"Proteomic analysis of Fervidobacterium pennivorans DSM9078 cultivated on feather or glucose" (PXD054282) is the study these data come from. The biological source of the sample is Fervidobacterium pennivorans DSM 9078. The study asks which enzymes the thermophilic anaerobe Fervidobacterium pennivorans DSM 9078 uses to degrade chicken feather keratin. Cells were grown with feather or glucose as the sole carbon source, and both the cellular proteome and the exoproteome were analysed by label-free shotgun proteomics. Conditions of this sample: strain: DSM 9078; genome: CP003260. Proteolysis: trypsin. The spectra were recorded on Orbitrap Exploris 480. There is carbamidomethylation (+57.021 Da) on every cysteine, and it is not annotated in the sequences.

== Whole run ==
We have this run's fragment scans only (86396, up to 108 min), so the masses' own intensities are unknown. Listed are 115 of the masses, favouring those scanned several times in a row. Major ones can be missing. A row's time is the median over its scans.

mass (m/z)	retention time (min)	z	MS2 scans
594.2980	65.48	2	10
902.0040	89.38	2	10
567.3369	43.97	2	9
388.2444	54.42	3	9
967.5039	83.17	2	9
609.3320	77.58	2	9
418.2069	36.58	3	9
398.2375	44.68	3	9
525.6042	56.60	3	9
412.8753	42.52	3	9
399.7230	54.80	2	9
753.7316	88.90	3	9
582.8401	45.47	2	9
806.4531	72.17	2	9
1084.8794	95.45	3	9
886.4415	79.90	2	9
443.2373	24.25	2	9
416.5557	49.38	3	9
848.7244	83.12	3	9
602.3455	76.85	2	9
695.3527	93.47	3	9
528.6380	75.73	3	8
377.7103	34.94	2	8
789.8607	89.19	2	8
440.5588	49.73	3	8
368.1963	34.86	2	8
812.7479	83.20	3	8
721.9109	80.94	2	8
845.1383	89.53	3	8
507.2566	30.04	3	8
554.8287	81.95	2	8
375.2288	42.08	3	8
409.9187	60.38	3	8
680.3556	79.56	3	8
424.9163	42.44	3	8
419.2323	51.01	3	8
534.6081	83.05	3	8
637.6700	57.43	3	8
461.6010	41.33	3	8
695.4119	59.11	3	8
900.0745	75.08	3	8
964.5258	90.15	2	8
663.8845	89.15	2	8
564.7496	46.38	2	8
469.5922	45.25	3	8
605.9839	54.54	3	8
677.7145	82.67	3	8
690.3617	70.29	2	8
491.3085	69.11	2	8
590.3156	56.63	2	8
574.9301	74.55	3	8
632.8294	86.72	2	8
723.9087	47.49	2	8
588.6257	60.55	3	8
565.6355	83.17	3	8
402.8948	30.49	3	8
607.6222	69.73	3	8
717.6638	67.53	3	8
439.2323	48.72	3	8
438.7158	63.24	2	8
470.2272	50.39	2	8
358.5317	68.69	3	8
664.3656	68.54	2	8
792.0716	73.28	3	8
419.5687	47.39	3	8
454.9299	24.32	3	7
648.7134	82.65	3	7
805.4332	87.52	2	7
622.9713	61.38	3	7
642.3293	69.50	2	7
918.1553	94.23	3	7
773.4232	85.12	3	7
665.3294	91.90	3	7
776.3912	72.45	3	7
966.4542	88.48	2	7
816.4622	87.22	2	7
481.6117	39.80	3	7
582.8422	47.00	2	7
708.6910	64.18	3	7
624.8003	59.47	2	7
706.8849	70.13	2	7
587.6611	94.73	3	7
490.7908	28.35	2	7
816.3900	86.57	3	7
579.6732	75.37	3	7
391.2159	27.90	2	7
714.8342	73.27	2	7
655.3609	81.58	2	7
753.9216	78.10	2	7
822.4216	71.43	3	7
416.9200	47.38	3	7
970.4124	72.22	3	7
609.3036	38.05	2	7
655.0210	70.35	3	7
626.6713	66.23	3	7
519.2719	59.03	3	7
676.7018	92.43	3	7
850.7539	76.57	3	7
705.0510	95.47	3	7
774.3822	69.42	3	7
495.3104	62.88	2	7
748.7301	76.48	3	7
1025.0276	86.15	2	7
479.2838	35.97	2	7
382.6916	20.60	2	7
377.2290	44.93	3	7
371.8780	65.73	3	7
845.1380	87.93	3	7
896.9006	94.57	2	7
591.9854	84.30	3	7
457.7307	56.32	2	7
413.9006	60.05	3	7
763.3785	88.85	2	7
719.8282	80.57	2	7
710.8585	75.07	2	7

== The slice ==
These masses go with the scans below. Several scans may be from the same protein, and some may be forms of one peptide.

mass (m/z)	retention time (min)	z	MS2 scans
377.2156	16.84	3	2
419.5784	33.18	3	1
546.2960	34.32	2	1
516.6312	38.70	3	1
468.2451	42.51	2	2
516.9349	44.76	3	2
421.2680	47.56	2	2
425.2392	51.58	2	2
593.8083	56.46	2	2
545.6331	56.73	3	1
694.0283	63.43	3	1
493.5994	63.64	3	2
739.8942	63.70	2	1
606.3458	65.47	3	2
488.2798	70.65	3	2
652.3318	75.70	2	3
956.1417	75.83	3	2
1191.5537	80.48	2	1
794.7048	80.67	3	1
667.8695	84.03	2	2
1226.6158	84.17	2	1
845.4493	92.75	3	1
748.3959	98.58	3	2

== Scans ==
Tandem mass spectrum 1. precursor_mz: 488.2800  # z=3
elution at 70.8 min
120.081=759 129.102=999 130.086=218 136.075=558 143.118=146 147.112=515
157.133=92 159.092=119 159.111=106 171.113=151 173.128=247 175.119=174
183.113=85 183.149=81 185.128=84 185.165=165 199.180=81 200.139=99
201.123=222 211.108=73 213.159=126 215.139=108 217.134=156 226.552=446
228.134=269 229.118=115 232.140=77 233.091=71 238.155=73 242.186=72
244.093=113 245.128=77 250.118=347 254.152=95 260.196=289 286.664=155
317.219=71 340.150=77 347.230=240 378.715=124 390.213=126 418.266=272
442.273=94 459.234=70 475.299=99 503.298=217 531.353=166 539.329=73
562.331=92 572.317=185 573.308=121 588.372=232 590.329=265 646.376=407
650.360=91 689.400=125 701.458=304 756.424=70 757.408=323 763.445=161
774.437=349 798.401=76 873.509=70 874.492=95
Interpreted peaks:
y1 +K	147.112
y2 +L	260.196
y3 +S	347.230
y4 +A	418.266
y5 +L	531.353
y6 +D	646.376
y7 +Q	774.437
y8 +V	873.509
b3 +KFN	390.213
b4 +I	503.298
b5 +S	590.329
b6 +V	689.400
y1-H2O	129.102
y1-NH3	130.086
y2-H2O	242.186
y4-NH3^2	201.123
y7-H2O	756.424
y7-NH3	757.408
y7-H2O^2	378.715
b5-H2O	572.317
b5-NH3	573.308
b5-H2O^2	286.664
b12-NH3^2	650.360
a4	475.299
a5	562.331
LA-CO internal	157.133
LA internal	185.128
NI-CO internal	200.139
NI internal	228.134
DL internal	229.118
QD internal	244.093
imm F	120.081
First choice: KFNISVQDLASLK (very strong)

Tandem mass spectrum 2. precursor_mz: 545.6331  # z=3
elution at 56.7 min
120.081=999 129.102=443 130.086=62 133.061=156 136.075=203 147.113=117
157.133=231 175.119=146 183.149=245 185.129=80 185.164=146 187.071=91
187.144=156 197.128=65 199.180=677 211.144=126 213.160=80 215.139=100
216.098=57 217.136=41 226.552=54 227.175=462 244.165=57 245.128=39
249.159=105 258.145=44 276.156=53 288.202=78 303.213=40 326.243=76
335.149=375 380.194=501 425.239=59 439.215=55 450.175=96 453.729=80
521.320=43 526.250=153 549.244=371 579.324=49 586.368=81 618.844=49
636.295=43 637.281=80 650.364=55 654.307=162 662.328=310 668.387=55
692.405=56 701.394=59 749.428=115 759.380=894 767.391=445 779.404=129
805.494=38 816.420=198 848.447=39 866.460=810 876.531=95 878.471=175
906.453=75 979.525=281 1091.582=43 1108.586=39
Interpreted peaks:
y1 +R	175.119
y2 +K	303.213
y4 +FA	521.320
y5 +E	650.364
y6 +E	779.404
y7 +V	878.471
y9 +NV	1091.582
b2 +NT	216.098
y12-H2O^2	701.394
imm F	120.081
First choice: NTSLKNVVEEFAKR (very strong)

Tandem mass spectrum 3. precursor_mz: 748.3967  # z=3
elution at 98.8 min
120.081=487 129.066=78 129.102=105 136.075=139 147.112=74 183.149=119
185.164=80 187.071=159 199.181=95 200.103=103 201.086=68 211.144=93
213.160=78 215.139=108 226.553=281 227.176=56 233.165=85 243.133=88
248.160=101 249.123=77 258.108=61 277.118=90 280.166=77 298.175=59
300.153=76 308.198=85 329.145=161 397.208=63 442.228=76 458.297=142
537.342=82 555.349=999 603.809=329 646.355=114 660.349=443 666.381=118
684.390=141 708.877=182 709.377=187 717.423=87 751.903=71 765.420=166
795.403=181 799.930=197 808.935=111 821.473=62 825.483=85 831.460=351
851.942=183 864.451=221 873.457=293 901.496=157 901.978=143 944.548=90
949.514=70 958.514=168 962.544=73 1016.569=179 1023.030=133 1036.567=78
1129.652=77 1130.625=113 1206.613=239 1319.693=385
Interpreted peaks:
y6	717.423
y9 +DAI	1016.569
y10 +I	1129.652
y14^2	795.403
y15^2 +L	851.942
b2 +AG	129.066
b3 +A	200.103
b4 +E	329.145
b5 +I	442.228
y17-NH3^2	949.514
First choice: AGAEIVLSDEEIDAIKDVLSR (strong)

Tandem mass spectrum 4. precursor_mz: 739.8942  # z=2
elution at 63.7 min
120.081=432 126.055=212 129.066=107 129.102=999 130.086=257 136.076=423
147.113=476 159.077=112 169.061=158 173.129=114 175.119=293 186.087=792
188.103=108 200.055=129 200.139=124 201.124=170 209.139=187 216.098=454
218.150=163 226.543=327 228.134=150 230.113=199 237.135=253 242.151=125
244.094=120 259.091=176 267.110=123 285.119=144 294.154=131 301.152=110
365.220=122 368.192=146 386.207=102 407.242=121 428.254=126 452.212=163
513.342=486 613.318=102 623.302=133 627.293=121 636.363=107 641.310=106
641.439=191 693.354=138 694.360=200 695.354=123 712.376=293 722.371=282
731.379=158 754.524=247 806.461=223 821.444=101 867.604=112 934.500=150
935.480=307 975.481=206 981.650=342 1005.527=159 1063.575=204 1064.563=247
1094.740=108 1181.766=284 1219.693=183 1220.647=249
Against scan 2, this peptide measures about 156.10 Da lighter. The peaks in common include scan 2's b2. Shifted by that mass: that scan's y2 to 147.113 (y1 here), y4 to 365.220 (y3 here), y6 to 623.302 (y5 here), y7 to 722.371 (y6 here), y9 to 935.480 (y8 here).
Interpreted peaks:
y1 +K	147.113
y2 +A	218.150
y3 +F	365.220
y5 +EE	623.302
y6 +V	722.371
y7 +V	821.444
y8 +N	935.480
y9 +K	1063.575
b2 +NT	216.098
y1-H2O	129.102
y1-NH3	130.086
y2-H2O	200.139
y2-NH3	201.124
b3-H2O	285.119
a2	188.103
p-NH3^2	731.379
imm F	120.081
First choice: NTSLKNVVEEFAK (very strong)

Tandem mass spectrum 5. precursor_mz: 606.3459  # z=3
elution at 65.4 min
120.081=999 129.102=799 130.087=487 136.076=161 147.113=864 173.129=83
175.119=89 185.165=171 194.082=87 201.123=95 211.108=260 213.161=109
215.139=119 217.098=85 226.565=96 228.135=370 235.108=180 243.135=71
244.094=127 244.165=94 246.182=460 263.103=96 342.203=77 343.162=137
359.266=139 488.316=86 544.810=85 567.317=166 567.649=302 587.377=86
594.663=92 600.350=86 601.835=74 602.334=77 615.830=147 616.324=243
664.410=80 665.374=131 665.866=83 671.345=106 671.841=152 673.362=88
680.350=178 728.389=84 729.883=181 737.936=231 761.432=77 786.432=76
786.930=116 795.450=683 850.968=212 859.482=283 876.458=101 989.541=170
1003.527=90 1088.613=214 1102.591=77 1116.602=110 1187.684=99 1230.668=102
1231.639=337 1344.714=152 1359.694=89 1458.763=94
Interpreted peaks:
y1 +K	147.113
y2 +V	246.182
y3 +I	359.266
y5 +VE	587.377
y10^2	600.350
y11^2 +K	664.410
y12^2 +F	737.936
y13^2 +D	795.450
y14^2 +Q	859.482
b2 +VQ	228.135
b3 +D	343.162
b10^2	615.830
b12 +VE	1458.763
b12^2	729.883
b13^2 +I	786.432
y1-H2O	129.102
y1-NH3	130.087
y13-NH3^2	786.930
y14-NH3^2	850.968
b2-NH3	211.108
LV-CO internal	185.165
LV internal	213.161
EI-CO internal	215.139
DF-CO internal	235.108
EI internal	243.135
QD internal	244.094
DF internal	263.103
DLL internal	342.203
imm F	120.081
First choice: VQDFKDRDLLVEIVK (very strong)

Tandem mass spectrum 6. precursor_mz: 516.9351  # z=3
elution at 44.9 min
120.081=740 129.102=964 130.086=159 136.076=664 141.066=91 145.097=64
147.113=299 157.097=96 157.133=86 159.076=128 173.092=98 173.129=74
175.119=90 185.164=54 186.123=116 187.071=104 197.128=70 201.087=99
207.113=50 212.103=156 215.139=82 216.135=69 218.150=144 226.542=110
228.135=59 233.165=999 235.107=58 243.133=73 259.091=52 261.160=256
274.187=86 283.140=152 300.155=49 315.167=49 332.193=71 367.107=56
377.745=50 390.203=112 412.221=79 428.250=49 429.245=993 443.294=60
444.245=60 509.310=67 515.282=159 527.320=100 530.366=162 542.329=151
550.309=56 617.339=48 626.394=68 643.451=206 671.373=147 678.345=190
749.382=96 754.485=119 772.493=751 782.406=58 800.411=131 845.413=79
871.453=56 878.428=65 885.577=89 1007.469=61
Interpreted peaks:
y1 +K	147.113
y2 +A	218.150
y3 +N	332.193
y4 +P	429.245
y5 +I	542.329
y6 +E	671.373
y7 +E	800.411
y8 +A	871.453
b2 +SK	216.135
b4 +LD	444.245
b5 +A	515.282
b6 +Y	678.345
b7 +A	749.382
b8 +E	878.428
b9 +E	1007.469
y1-H2O	129.102
y1-NH3	130.086
y3-NH3	315.167
y4-NH3	412.221
y7-H2O	782.406
PNA internal	283.140
LDA internal	300.155
KLDA internal	428.250
imm Y	136.076
First choice: SKLDAYAEEIPNAK (very strong)
Likely also present: FIEIGKVVK (2+), giving b2 261.160, b3 390.203, y5 530.366, y6 643.451, y7 772.493, y8 885.577

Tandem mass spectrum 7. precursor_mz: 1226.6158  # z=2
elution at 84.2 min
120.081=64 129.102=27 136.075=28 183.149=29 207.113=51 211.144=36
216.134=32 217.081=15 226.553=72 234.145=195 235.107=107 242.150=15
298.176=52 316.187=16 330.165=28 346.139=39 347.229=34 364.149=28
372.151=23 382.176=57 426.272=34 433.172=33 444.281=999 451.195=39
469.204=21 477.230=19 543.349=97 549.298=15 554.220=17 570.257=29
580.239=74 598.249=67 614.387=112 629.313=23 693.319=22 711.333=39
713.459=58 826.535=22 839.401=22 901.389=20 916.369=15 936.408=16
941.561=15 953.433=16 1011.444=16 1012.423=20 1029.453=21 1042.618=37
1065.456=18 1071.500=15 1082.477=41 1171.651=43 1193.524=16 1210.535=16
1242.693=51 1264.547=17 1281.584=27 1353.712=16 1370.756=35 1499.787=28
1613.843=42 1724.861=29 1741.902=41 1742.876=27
Interpreted peaks:
y2 +SK	234.145
y3 +L	347.229
y4 +P	444.281
y5 +V	543.349
y6 +A	614.387
y7 +V	713.459
y8 +I	826.535
y9 +D	941.561
y10 +T	1042.618
y11 +E	1171.651
y12 +A	1242.693
y13 +Q	1370.756
y14 +E	1499.787
y15 +N	1613.843
y16 +Q	1741.902
b2 +AY	235.107
b3 +F	382.176
b4 +S	469.204
b5 +E	598.249
b6 +I	711.333
b7 +Q	839.401
b8 +N	953.433
b9 +E	1082.477
b10 +Q	1210.535
b11 +A	1281.584
y1-H2O	129.102
y2-H2O	216.134
y4-H2O	426.272
y13-NH3	1353.712
y16-NH3	1724.861
b4-H2O	451.195
b5-H2O	580.239
b6-H2O	693.319
b8-NH3	936.408
b9-NH3	1065.456
b10-NH3	1193.524
b11-NH3	1264.547
a2	207.113
a5	570.257
PL-CO internal	183.149
PL internal	211.144
SE internal	217.081
IQ internal	242.150
PLS internal	298.176
SEI internal	330.165
FSE-H2O internal	346.139
FSE internal	364.149
QNE internal	372.151
imm F	120.081
imm Y	136.075
First choice: AYFSEIQNEQAETDIVAVPLSK (very strong)

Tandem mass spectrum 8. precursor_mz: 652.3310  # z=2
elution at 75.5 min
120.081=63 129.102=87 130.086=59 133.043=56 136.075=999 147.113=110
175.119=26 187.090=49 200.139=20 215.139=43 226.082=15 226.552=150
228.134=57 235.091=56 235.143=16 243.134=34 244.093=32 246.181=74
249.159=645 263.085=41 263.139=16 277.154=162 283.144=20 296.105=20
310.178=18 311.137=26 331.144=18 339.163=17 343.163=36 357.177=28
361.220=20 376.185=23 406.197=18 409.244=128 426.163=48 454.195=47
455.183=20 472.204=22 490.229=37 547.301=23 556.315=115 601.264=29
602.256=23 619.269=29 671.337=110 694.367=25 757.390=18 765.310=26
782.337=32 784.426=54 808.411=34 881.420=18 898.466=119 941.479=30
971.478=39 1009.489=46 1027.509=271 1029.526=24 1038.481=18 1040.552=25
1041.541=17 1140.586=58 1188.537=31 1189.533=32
Interpreted peaks:
y1 +K	147.113
y2 +V	246.181
y3 +Y	409.244
y4 +F	556.315
y5 +D	671.337
y6 +I	784.426
y7 +N	898.466
y8 +E	1027.509
y9 +L	1140.586
b2 +YL	277.154
b3 +E	406.197
y1-H2O	129.102
y1-NH3	130.086
y8-H2O	1009.489
a2	249.159
NI-CO internal	200.139
LE-CO internal	215.139
EN-H2O internal	226.082
NI internal	228.134
YV-CO internal	235.143
LE internal	243.134
EN internal	244.093
YV internal	263.139
FY-CO internal	283.144
FY internal	311.137
LEN-H2O internal	339.163
NID internal	343.163
LEN internal	357.177
IDF internal	376.185
DFY internal	426.163
ENID internal	472.204
NIDF internal	490.229
imm F	120.081
imm Y	136.075
First choice: YLENIDFYVK (very strong)
Likely also present: LGCYNFWSVR (2+), giving y1 175.119, b3 331.144, y3 361.220, y4 547.301, y5 694.367, y6 808.411, y7 971.478

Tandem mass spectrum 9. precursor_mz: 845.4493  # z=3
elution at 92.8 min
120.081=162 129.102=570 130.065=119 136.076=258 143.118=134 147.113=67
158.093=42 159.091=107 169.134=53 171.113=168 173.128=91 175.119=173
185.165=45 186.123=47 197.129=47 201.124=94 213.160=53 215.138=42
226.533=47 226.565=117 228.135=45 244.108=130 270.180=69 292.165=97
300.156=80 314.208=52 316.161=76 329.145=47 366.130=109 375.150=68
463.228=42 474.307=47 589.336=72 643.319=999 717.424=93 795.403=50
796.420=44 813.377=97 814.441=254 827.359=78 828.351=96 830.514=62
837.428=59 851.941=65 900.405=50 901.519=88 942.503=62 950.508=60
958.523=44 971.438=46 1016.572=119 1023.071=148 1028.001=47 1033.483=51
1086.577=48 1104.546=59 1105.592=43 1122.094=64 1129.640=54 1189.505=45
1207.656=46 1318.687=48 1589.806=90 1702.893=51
Compared with scan 3, this peptide measures about 291.16 Da heavier. Shared peaks include that scan's y6, y9, y10, y14^2 and y15^2.
Interpreted peaks:
y1 +R	175.119
y4 +VLS	474.307
y5 +D	589.336
y6 +K	717.424
y7 +I	830.514
y9 +DA	1016.572
y10 +I	1129.640
y14	1589.806
y14^2	795.403
y15 +L	1702.893
y15^2	851.941
y20^2	1086.577
y21^2 +A	1122.094
b2 +YK	292.165
y1-NH3	158.093
b8-H2O	814.441
IDA internal	300.156
AGAE internal	329.145
imm Y	136.076
First choice: YKAGAEIVLSDEEIDAIKDVLSR (very strong)

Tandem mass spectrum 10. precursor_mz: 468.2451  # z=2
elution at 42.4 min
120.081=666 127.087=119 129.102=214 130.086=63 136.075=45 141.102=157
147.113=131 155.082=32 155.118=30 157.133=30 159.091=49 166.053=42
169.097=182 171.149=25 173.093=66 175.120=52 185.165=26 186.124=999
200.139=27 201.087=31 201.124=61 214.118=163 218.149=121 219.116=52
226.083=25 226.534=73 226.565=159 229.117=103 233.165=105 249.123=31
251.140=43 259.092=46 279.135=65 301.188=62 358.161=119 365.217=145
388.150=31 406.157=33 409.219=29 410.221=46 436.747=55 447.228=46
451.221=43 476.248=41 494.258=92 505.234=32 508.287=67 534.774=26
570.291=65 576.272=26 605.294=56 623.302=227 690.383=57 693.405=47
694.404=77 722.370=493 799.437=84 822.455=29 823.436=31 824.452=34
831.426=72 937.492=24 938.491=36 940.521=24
Against scan 4, the neutral mass is about 543.30 Da lighter. Recurring here: that scan's y1, y2, y3, y5 and y6.
Interpreted peaks:
y1 +K	147.113
y2 +A	218.149
y3 +F	365.217
y4 +E	494.258
y5 +E	623.302
y6 +V	722.370
b2 +NV	214.118
y1-H2O	129.102
y1-NH3	130.086
y2-H2O	200.139
y2-NH3	201.124
y4-H2O	476.248
y5-H2O	605.294
a2	186.124
VE internal	229.117
EE internal	259.092
VEE internal	358.161
EEF-H2O internal	388.150
EEF internal	406.157
imm F	120.081
First choice: NVVEEFAK (very strong)

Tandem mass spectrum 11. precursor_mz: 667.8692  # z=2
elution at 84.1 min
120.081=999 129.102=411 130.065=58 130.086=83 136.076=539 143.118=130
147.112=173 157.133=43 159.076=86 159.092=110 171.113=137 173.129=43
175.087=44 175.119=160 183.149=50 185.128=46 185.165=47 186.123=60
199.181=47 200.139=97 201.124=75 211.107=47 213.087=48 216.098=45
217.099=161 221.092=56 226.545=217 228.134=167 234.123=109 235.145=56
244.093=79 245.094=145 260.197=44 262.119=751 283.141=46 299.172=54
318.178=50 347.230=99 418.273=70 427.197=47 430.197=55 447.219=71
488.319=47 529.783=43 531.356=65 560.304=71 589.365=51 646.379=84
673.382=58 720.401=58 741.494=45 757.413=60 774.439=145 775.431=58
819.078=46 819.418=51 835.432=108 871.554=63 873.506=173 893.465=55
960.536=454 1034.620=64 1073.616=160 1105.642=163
Relative to scan 1, the neutral mass is about 128.09 Da lighter. The peaks in common include that scan's y1, y2, y3, y4, y5, y6, y7 and y8. Shifted by that mass: that scan's b3 to 262.119 (b2 here).
Interpreted peaks:
y1 +K	147.112
y2 +L	260.197
y3 +S	347.230
y4 +A	418.273
y5 +L	531.356
y6 +D	646.379
y7 +Q	774.439
y8 +V	873.506
y9 +S	960.536
y10 +I	1073.616
b2 +FN	262.119
y1-H2O	129.102
y1-NH3	130.086
y7-NH3	757.413
b2-NH3	245.094
a2	234.123
LA-CO internal	157.133
AS internal	159.076
IS-CO internal	173.129
LA internal	185.128
NI-CO internal	200.139
IS internal	201.124
QD-CO internal	216.098
NI internal	228.134
QD internal	244.093
SVQD internal	430.197
imm F	120.081
First choice: FNISVQDLASLK (very strong)

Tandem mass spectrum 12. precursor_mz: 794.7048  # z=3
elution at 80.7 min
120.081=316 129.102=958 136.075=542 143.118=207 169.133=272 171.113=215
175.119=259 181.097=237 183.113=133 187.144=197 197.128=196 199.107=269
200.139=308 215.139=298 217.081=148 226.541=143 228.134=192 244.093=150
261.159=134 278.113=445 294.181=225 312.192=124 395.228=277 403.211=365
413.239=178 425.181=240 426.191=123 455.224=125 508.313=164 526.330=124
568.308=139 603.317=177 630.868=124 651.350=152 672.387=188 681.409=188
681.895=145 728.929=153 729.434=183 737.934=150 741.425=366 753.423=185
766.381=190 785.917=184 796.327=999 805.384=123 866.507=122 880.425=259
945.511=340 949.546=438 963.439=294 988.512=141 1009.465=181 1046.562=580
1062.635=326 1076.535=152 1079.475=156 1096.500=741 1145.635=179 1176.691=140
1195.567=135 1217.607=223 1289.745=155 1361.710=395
Interpreted peaks:
y1 +R	175.119
y5	603.317
y6 +Y	766.381
y7 +N	880.425
y8 +E	1009.465
y9 +S	1096.500
y10 +V	1195.567
b2 +YN	278.113
b3 +F	425.181
y9-NH3	1079.475
imm F	120.081
imm Y	136.075
First choice: YNFVYSGINEVSENYNNTVR (strong)
Likely also present: QVSEVTGFPEILGGR (2+), giving b2 228.134, y7 741.425, y9 945.511, y10 1046.562, y11 1145.635, y13 1361.710

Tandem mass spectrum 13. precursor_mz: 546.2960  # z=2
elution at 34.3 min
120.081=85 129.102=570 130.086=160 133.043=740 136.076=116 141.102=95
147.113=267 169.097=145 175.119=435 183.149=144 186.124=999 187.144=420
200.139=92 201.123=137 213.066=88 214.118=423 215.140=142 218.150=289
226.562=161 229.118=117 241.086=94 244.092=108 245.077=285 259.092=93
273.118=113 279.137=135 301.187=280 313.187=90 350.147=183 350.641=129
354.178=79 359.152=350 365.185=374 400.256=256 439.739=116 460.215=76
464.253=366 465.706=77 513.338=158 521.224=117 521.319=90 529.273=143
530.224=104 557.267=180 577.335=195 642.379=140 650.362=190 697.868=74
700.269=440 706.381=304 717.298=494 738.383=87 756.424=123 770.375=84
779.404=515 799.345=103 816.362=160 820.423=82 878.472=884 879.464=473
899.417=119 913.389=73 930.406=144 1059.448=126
Relative to scan 10, the neutral mass is about 156.10 Da heavier. The peaks in common include scan 10's b2. Moved by the same mass: scan 10's y3 to 521.319 (y4 here), y4 to 650.362 (y5 here), y5 to 779.404 (y6 here), y6 to 878.472 (y7 here).
Interpreted peaks:
y1 +R	175.119
y4 +FAK	521.319
y5 +E	650.362
y6 +E	779.404
y7 +V	878.472
y7^2	439.739
b2 +NV	214.118
b3 +V	313.187
a2	186.124
imm F	120.081
First choice: NVVEEFAKR (very strong)
Likely also present: CPSRTDVNELVM[+15.9949]AK (3+), giving y1 147.113, y2 218.150, y3 365.185, y4 464.253, y5 577.335, y6 706.381, b6 717.298, b7 816.362, y7 820.423, b8 930.406, b9 1059.448

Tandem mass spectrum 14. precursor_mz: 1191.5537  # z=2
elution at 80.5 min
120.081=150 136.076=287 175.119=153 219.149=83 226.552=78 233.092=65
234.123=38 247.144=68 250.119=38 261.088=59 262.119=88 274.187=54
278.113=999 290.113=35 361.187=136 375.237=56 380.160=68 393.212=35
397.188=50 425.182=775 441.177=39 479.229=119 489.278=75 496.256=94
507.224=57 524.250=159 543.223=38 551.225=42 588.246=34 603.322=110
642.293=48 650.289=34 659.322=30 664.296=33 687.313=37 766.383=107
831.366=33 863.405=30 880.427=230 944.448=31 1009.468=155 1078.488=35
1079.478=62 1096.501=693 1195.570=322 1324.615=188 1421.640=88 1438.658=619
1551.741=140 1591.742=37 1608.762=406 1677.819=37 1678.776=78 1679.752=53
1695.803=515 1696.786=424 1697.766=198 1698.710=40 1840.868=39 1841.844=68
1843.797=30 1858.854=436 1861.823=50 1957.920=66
Same neutral mass as scan 12, at another charge and at about the same time. Shared peaks include that scan's b3, y1, y5, y6, y7, y8, y9 and y10.
Interpreted peaks:
y1 +R	175.119
y2 +V	274.187
y3 +T	375.237
y4 +N	489.278
y5 +N	603.322
y6 +Y	766.383
y7 +N	880.427
y8 +E	1009.468
y9 +S	1096.501
y10 +V	1195.570
y11 +E	1324.615
y12 +N	1438.658
y13 +I	1551.741
y14 +G	1608.762
y15 +S	1695.803
y16 +Y	1858.854
y17 +V	1957.920
b2 +YN	278.113
b3 +F	425.182
b4 +V	524.250
b5 +Y	687.313
b7 +SG	831.366
b8 +I	944.448
y7-NH3	863.405
y9-H2O	1078.488
y9-NH3	1079.478
y12-NH3	1421.640
y14-NH3	1591.742
y15-NH3	1678.776
y16-NH3	1841.844
b2-NH3	261.088
b4-NH3	507.224
a2	250.119
a3	397.188
a4	496.256
a5	659.322
FV-CO internal	219.149
NF-CO internal	234.123
FV internal	247.144
NF internal	262.119
NFV internal	361.187
imm F	120.081
imm Y	136.076
First choice: YNFVYSGINEVSENYNNTVR (very strong)

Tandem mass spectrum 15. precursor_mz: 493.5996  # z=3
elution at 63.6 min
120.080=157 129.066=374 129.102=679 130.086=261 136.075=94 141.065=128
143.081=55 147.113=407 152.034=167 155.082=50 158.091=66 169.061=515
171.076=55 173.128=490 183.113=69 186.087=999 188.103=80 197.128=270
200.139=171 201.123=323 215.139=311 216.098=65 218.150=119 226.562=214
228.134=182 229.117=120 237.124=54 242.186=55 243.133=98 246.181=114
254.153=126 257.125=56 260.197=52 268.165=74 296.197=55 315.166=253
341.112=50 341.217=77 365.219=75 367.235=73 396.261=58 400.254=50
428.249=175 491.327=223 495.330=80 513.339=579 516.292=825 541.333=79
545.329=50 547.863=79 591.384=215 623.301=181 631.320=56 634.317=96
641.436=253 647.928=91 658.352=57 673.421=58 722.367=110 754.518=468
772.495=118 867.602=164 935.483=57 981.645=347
The same neutral mass as scan 4, in a different charge state and at about the same time. Recurring here: scan 4's b2, y1, y2, y3, y5, y6 and y8.
Interpreted peaks:
y1 +K	147.113
y2 +A	218.150
y3 +F	365.219
y3^2	183.113
y5 +EE	623.301
y6 +V	722.367
y8 +NV	935.483
b2 +NT	216.098
b6	658.352
b11^2	631.320
y1-H2O	129.102
y1-NH3	130.086
y2-H2O	200.139
y2-NH3	201.123
a2	188.103
imm F	120.080
First choice: NTSLKNVVEEFAK (very strong)
Likely also present: GQISINIIKPGIVK (3+), giving b2 186.087, y2 246.181, y5 513.339, y6 641.436, y7 754.518, y8 867.602, y9 981.645

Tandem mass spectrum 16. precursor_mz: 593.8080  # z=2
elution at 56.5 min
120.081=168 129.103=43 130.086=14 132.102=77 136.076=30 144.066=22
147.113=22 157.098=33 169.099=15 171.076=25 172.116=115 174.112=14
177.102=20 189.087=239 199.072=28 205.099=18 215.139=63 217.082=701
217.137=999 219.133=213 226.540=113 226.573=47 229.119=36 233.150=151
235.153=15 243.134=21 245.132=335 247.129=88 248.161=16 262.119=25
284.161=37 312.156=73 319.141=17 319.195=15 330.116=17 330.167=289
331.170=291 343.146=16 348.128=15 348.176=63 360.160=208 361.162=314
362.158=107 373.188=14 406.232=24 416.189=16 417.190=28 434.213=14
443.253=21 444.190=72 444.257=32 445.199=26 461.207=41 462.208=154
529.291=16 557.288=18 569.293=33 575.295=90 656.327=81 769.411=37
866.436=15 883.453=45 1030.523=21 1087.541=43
Interpreted peaks:
y1 +K	147.113
y2 +T	248.161
y3 +A	319.195
y4 +S	406.232
y5 +Y	569.293
y6 +S	656.327
y7 +L	769.411
y8 +N	883.453
y9 +F	1030.523
y10 +G	1087.541
b2 +VG	157.098
y1-NH3	130.086
a2	129.103
imm F	120.081
imm Y	136.076
First choice: VGFNLSYSATK (strong)

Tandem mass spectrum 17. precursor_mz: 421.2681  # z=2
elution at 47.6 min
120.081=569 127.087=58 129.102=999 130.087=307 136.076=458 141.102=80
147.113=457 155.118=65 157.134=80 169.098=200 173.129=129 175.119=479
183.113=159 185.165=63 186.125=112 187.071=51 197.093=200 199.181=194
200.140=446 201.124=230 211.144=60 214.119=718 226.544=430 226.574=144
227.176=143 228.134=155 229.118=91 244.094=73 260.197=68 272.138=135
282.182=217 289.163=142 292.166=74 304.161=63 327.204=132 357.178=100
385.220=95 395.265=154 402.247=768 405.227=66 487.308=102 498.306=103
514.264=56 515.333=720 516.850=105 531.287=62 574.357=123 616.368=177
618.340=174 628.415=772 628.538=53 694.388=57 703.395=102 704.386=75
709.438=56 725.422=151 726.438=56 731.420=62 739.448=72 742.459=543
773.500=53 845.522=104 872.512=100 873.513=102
Interpreted peaks:
y1 +R	175.119
y2 +N	289.163
y3 +I	402.247
y4 +L	515.333
y5 +L	628.415
y6 +N	742.459
b2 +VN	214.119
b3 +L	327.204
y2-NH3	272.138
y3-NH3	385.220
y4-NH3	498.306
b2-NH3	197.093
a2	186.125
First choice: VNLLINR (strong)

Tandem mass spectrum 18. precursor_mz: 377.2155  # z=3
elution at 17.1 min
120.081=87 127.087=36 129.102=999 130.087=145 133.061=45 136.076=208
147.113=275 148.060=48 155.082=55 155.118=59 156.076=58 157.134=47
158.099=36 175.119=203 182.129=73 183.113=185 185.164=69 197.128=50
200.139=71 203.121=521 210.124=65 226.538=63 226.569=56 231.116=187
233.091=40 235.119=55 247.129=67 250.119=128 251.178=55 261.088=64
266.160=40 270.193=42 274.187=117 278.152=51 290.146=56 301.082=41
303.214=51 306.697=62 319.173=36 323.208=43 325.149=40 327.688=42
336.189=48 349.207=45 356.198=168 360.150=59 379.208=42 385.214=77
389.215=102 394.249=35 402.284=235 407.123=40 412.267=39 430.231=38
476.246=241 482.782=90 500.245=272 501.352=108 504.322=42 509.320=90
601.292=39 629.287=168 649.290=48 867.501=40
Interpreted peaks:
y1 +K	147.113
y2 +R	303.214
y3 +V	402.284
y4 +V	501.352
y4^2	251.178
b2 +RI	270.193
b3 +D	385.214
b4 +D	500.245
b5 +E	629.287
y1-H2O	129.102
y1-NH3	130.087
y5-H2O^2	306.697
b2-NH3^2	127.087
a5	601.292
First choice: RIDDEVVRK (very strong)

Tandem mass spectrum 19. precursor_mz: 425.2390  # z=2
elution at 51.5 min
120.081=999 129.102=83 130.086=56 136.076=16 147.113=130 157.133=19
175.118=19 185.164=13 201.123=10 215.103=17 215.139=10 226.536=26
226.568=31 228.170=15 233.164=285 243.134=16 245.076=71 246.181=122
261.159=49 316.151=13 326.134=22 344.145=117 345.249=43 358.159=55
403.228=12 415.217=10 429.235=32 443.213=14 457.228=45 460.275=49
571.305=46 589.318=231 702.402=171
Interpreted peaks:
y1 +K	147.113
y2 +V	246.181
y3 +V	345.249
y4 +D	460.275
y5 +E	589.318
y6 +L	702.402
b2 +FL	261.159
y1-H2O	129.102
y1-NH3	130.086
y2-H2O	228.170
y5-H2O	571.305
a2	233.164
DV internal	215.103
LE-CO internal	215.139
LE internal	243.134
ED internal	245.076
EDV-H2O internal	326.134
EDV internal	344.145
LED internal	358.159
EDVV internal	443.213
LEDV internal	457.228
imm F	120.081
First choice: FLEDVVK (very strong)

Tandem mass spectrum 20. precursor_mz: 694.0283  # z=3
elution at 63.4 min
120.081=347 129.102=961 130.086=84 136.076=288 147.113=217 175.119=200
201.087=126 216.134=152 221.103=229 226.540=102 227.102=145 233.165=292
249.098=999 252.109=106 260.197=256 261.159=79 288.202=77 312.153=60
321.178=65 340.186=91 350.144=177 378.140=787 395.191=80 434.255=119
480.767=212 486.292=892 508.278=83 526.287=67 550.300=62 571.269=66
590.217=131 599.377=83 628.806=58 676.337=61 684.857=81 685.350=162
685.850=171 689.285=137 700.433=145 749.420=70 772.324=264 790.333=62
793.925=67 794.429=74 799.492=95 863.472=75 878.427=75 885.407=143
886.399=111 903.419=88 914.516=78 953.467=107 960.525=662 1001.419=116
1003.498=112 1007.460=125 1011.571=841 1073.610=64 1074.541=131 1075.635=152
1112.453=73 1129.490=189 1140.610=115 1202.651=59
Relative to scan 6, the neutral mass is about 531.28 Da heavier. Shared peaks include scan 6's b2, b8 and b9. Moved by the same mass: scan 6's y3 to 863.472 (y7 here), y4 to 960.525 (y8 here), y5 to 1073.610 (y9 here), y6 to 1202.651 (y10 here).
Interpreted peaks:
y1 +R	175.119
y4 +EVF	550.300
y7 +NAK	863.472
y8 +P	960.525
y8^2	480.767
y9 +I	1073.610
y10 +E	1202.651
b2 +SK	216.134
b8	878.427
b9 +E	1007.460
EIP internal	340.186
imm F	120.081
imm Y	136.076
First choice: SKLDAYAEEIPNAKEVFR (strong)

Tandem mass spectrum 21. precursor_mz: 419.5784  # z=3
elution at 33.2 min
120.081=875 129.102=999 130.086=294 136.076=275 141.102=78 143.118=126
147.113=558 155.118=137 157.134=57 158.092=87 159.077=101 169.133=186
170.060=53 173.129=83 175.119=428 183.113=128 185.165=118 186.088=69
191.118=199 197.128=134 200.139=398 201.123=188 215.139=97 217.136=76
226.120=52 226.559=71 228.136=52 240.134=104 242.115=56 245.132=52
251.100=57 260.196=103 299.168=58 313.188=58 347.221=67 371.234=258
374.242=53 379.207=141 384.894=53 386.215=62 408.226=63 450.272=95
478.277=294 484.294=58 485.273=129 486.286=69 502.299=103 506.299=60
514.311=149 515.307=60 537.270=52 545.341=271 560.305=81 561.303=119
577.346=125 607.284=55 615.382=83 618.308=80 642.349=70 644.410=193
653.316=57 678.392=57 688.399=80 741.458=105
Interpreted peaks:
y1 +K	147.113
y4^2 +EVN	245.132
y5 +A	560.305
y6 +K	688.399
y9^2 +ELV	515.307
b2 +NI	228.136
y1-H2O	129.102
y1-NH3	130.086
y9-H2O^2	506.299
a2	200.139
First choice: NIELVKAEVNK (very strong)
Likely also present: TGTVVFGR (2+), giving b2 159.077, y1 175.119, y3 379.207, y4 478.277, y5 577.346, y6 678.392

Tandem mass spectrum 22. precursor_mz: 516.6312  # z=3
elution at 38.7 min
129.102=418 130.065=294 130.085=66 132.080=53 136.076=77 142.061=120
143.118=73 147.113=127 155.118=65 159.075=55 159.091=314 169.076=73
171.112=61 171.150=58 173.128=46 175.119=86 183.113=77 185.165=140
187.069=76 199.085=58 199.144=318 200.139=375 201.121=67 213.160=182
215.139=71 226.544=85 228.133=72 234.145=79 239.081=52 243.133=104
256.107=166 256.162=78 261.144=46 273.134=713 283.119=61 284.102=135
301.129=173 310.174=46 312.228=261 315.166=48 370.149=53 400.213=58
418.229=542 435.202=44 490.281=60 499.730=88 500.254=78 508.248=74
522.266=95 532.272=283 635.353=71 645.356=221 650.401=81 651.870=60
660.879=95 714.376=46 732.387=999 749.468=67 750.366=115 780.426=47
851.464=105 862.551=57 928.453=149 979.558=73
Relative to scan 21, this peptide measures about 291.16 Da heavier. Shared peaks include that scan's b2 and y1. Shifted by that mass, divided by the ion's charge: that scan's y5 to 851.464 (y7 here), y6 to 979.558 (y8 here), y9^2 to 660.879 (y11^2 here).
Interpreted peaks:
y1 +K	147.113
y2 +Y	310.174
y6	780.426
y7 +A	851.464
y8 +K	979.558
y8^2	490.281
y11^2 +ELV	660.879
b2 +NI	228.133
y1-H2O	129.102
y1-NH3	130.085
y11-H2O^2	651.870
a2	200.139
imm Y	136.076
First choice: NIELVKAEVNKYK (strong)

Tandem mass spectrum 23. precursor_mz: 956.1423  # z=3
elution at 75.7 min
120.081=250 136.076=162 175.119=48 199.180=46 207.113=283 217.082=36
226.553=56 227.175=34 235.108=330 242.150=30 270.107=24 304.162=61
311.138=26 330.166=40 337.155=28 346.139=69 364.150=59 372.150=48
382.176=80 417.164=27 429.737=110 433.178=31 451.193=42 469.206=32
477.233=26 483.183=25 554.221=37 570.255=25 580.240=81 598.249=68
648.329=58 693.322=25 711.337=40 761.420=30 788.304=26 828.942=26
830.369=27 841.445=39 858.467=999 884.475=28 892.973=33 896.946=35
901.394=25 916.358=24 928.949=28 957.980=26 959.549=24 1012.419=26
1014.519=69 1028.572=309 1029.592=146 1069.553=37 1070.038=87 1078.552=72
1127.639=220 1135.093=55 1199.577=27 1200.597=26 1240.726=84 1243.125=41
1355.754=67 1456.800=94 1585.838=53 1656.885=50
Compared with scan 7, the neutral mass is about 414.19 Da heavier. Recurring here: that scan's b2, b3, b4, b5 and b6. Moved by the same mass: scan 7's y2 to 648.329 (y5 here), y3 to 761.420 (y6 here), y4 to 858.467 (y7 here), y6 to 1028.572 (y9 here), y7 to 1127.639 (y10 here).
Interpreted peaks:
y1 +R	175.119
y2 +E	304.162
y5 +SKE	648.329
y6 +L	761.420
y7 +P	858.467
y7^2	429.737
y9 +AV	1028.572
y10 +V	1127.639
y11 +I	1240.726
y12 +D	1355.754
y13 +T	1456.800
y14 +E	1585.838
y15 +A	1656.885
y15^2	828.942
y16^2 +Q	892.973
y18^2 +NE	1014.519
y19^2 +Q	1078.552
y20^2 +I	1135.093
y22^2 +SE	1243.125
b2 +AY	235.108
b3 +F	382.176
b4 +S	469.206
b5 +E	598.249
b6 +I	711.337
y7-NH3	841.445
y19-NH3^2	1070.038
b4-H2O	451.193
b5-H2O	580.240
b6-H2O	693.322
a2	207.113
a5	570.255
SE internal	217.082
IQ internal	242.150
YF internal	311.138
SEI internal	330.166
FSE-H2O internal	346.139
FSE internal	364.150
QNE internal	372.150
AETD internal	417.164
FSEI internal	477.233
imm F	120.081
imm Y	136.076
First choice: AYFSEIQNEQAETDIVAVPLSKEER (very strong)

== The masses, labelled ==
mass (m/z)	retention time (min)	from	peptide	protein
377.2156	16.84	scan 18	RIDDEVVRK	Carbohydrate ABC transporter membrane protein 2, CUT1 family (H9UA03)
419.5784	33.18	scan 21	NIELVKAEVNK	Carbohydrate ABC transporter membrane protein 2, CUT1 family (H9UA03)
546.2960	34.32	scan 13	NVVEEFAKR	Carbohydrate ABC transporter membrane protein 2, CUT1 family (H9UA03)
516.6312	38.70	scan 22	NIELVKAEVNKYK	Carbohydrate ABC transporter membrane protein 2, CUT1 family (H9UA03)
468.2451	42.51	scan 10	NVVEEFAK	Carbohydrate ABC transporter membrane protein 2, CUT1 family (H9UA03)
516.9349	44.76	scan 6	SKLDAYAEEIPNAK	Carbohydrate ABC transporter membrane protein 2, CUT1 family (H9UA03)
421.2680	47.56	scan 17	VNLLINR	Carbohydrate ABC transporter membrane protein 2, CUT1 family (H9UA03)
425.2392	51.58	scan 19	FLEDVVK	Carbohydrate ABC transporter membrane protein 2, CUT1 family (H9UA03)
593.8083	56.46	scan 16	VGFNLSYSATK	Carbohydrate ABC transporter membrane protein 2, CUT1 family (H9UA03)
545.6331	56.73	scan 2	NTSLKNVVEEFAKR	Carbohydrate ABC transporter membrane protein 2, CUT1 family (H9UA03)
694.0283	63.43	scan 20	SKLDAYAEEIPNAKEVFR	Carbohydrate ABC transporter membrane protein 2, CUT1 family (H9UA03)
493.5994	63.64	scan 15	NTSLKNVVEEFAK	Carbohydrate ABC transporter membrane protein 2, CUT1 family (H9UA03)
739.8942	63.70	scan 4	NTSLKNVVEEFAK	Carbohydrate ABC transporter membrane protein 2, CUT1 family (H9UA03)
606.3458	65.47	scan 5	VQDFKDRDLLVEIVK	Carbohydrate ABC transporter membrane protein 2, CUT1 family (H9UA03)
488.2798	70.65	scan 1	KFNISVQDLASLK	Carbohydrate ABC transporter membrane protein 2, CUT1 family (H9UA03)
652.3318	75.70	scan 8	YLENIDFYVK	Carbohydrate ABC transporter membrane protein 2, CUT1 family (H9UA03)
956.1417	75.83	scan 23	AYFSEIQNEQAETDIVAVPLSKEER	Carbohydrate ABC transporter membrane protein 2, CUT1 family (H9UA03)
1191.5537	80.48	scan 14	YNFVYSGINEVSENYNNTVR	Carbohydrate ABC transporter membrane protein 2, CUT1 family (H9UA03)
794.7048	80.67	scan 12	YNFVYSGINEVSENYNNTVR	Carbohydrate ABC transporter membrane protein 2, CUT1 family (H9UA03)
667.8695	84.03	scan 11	FNISVQDLASLK	Carbohydrate ABC transporter membrane protein 2, CUT1 family (H9UA03)
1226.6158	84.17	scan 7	AYFSEIQNEQAETDIVAVPLSK	Carbohydrate ABC transporter membrane protein 2, CUT1 family (H9UA03)
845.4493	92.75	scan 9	YKAGAEIVLSDEEIDAIKDVLSR	Carbohydrate ABC transporter membrane protein 2, CUT1 family (H9UA03)
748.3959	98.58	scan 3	AGAEIVLSDEEIDAIKDVLSR	Carbohydrate ABC transporter membrane protein 2, CUT1 family (H9UA03)

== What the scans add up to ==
- Scans 1, 2, 3, 4, 5, 6, 7, 8, 9, 10, 11, 12, 13, 14, 15, 16, 17, 18, 19, 20, 21, 22 and 23: 21 peptides of Carbohydrate ABC transporter membrane protein 2, CUT1 family (Ferpe_0195, H9UA03). These scans cover residues 201-261, 267-276, 279-359 and 395-423 of its 719 residues.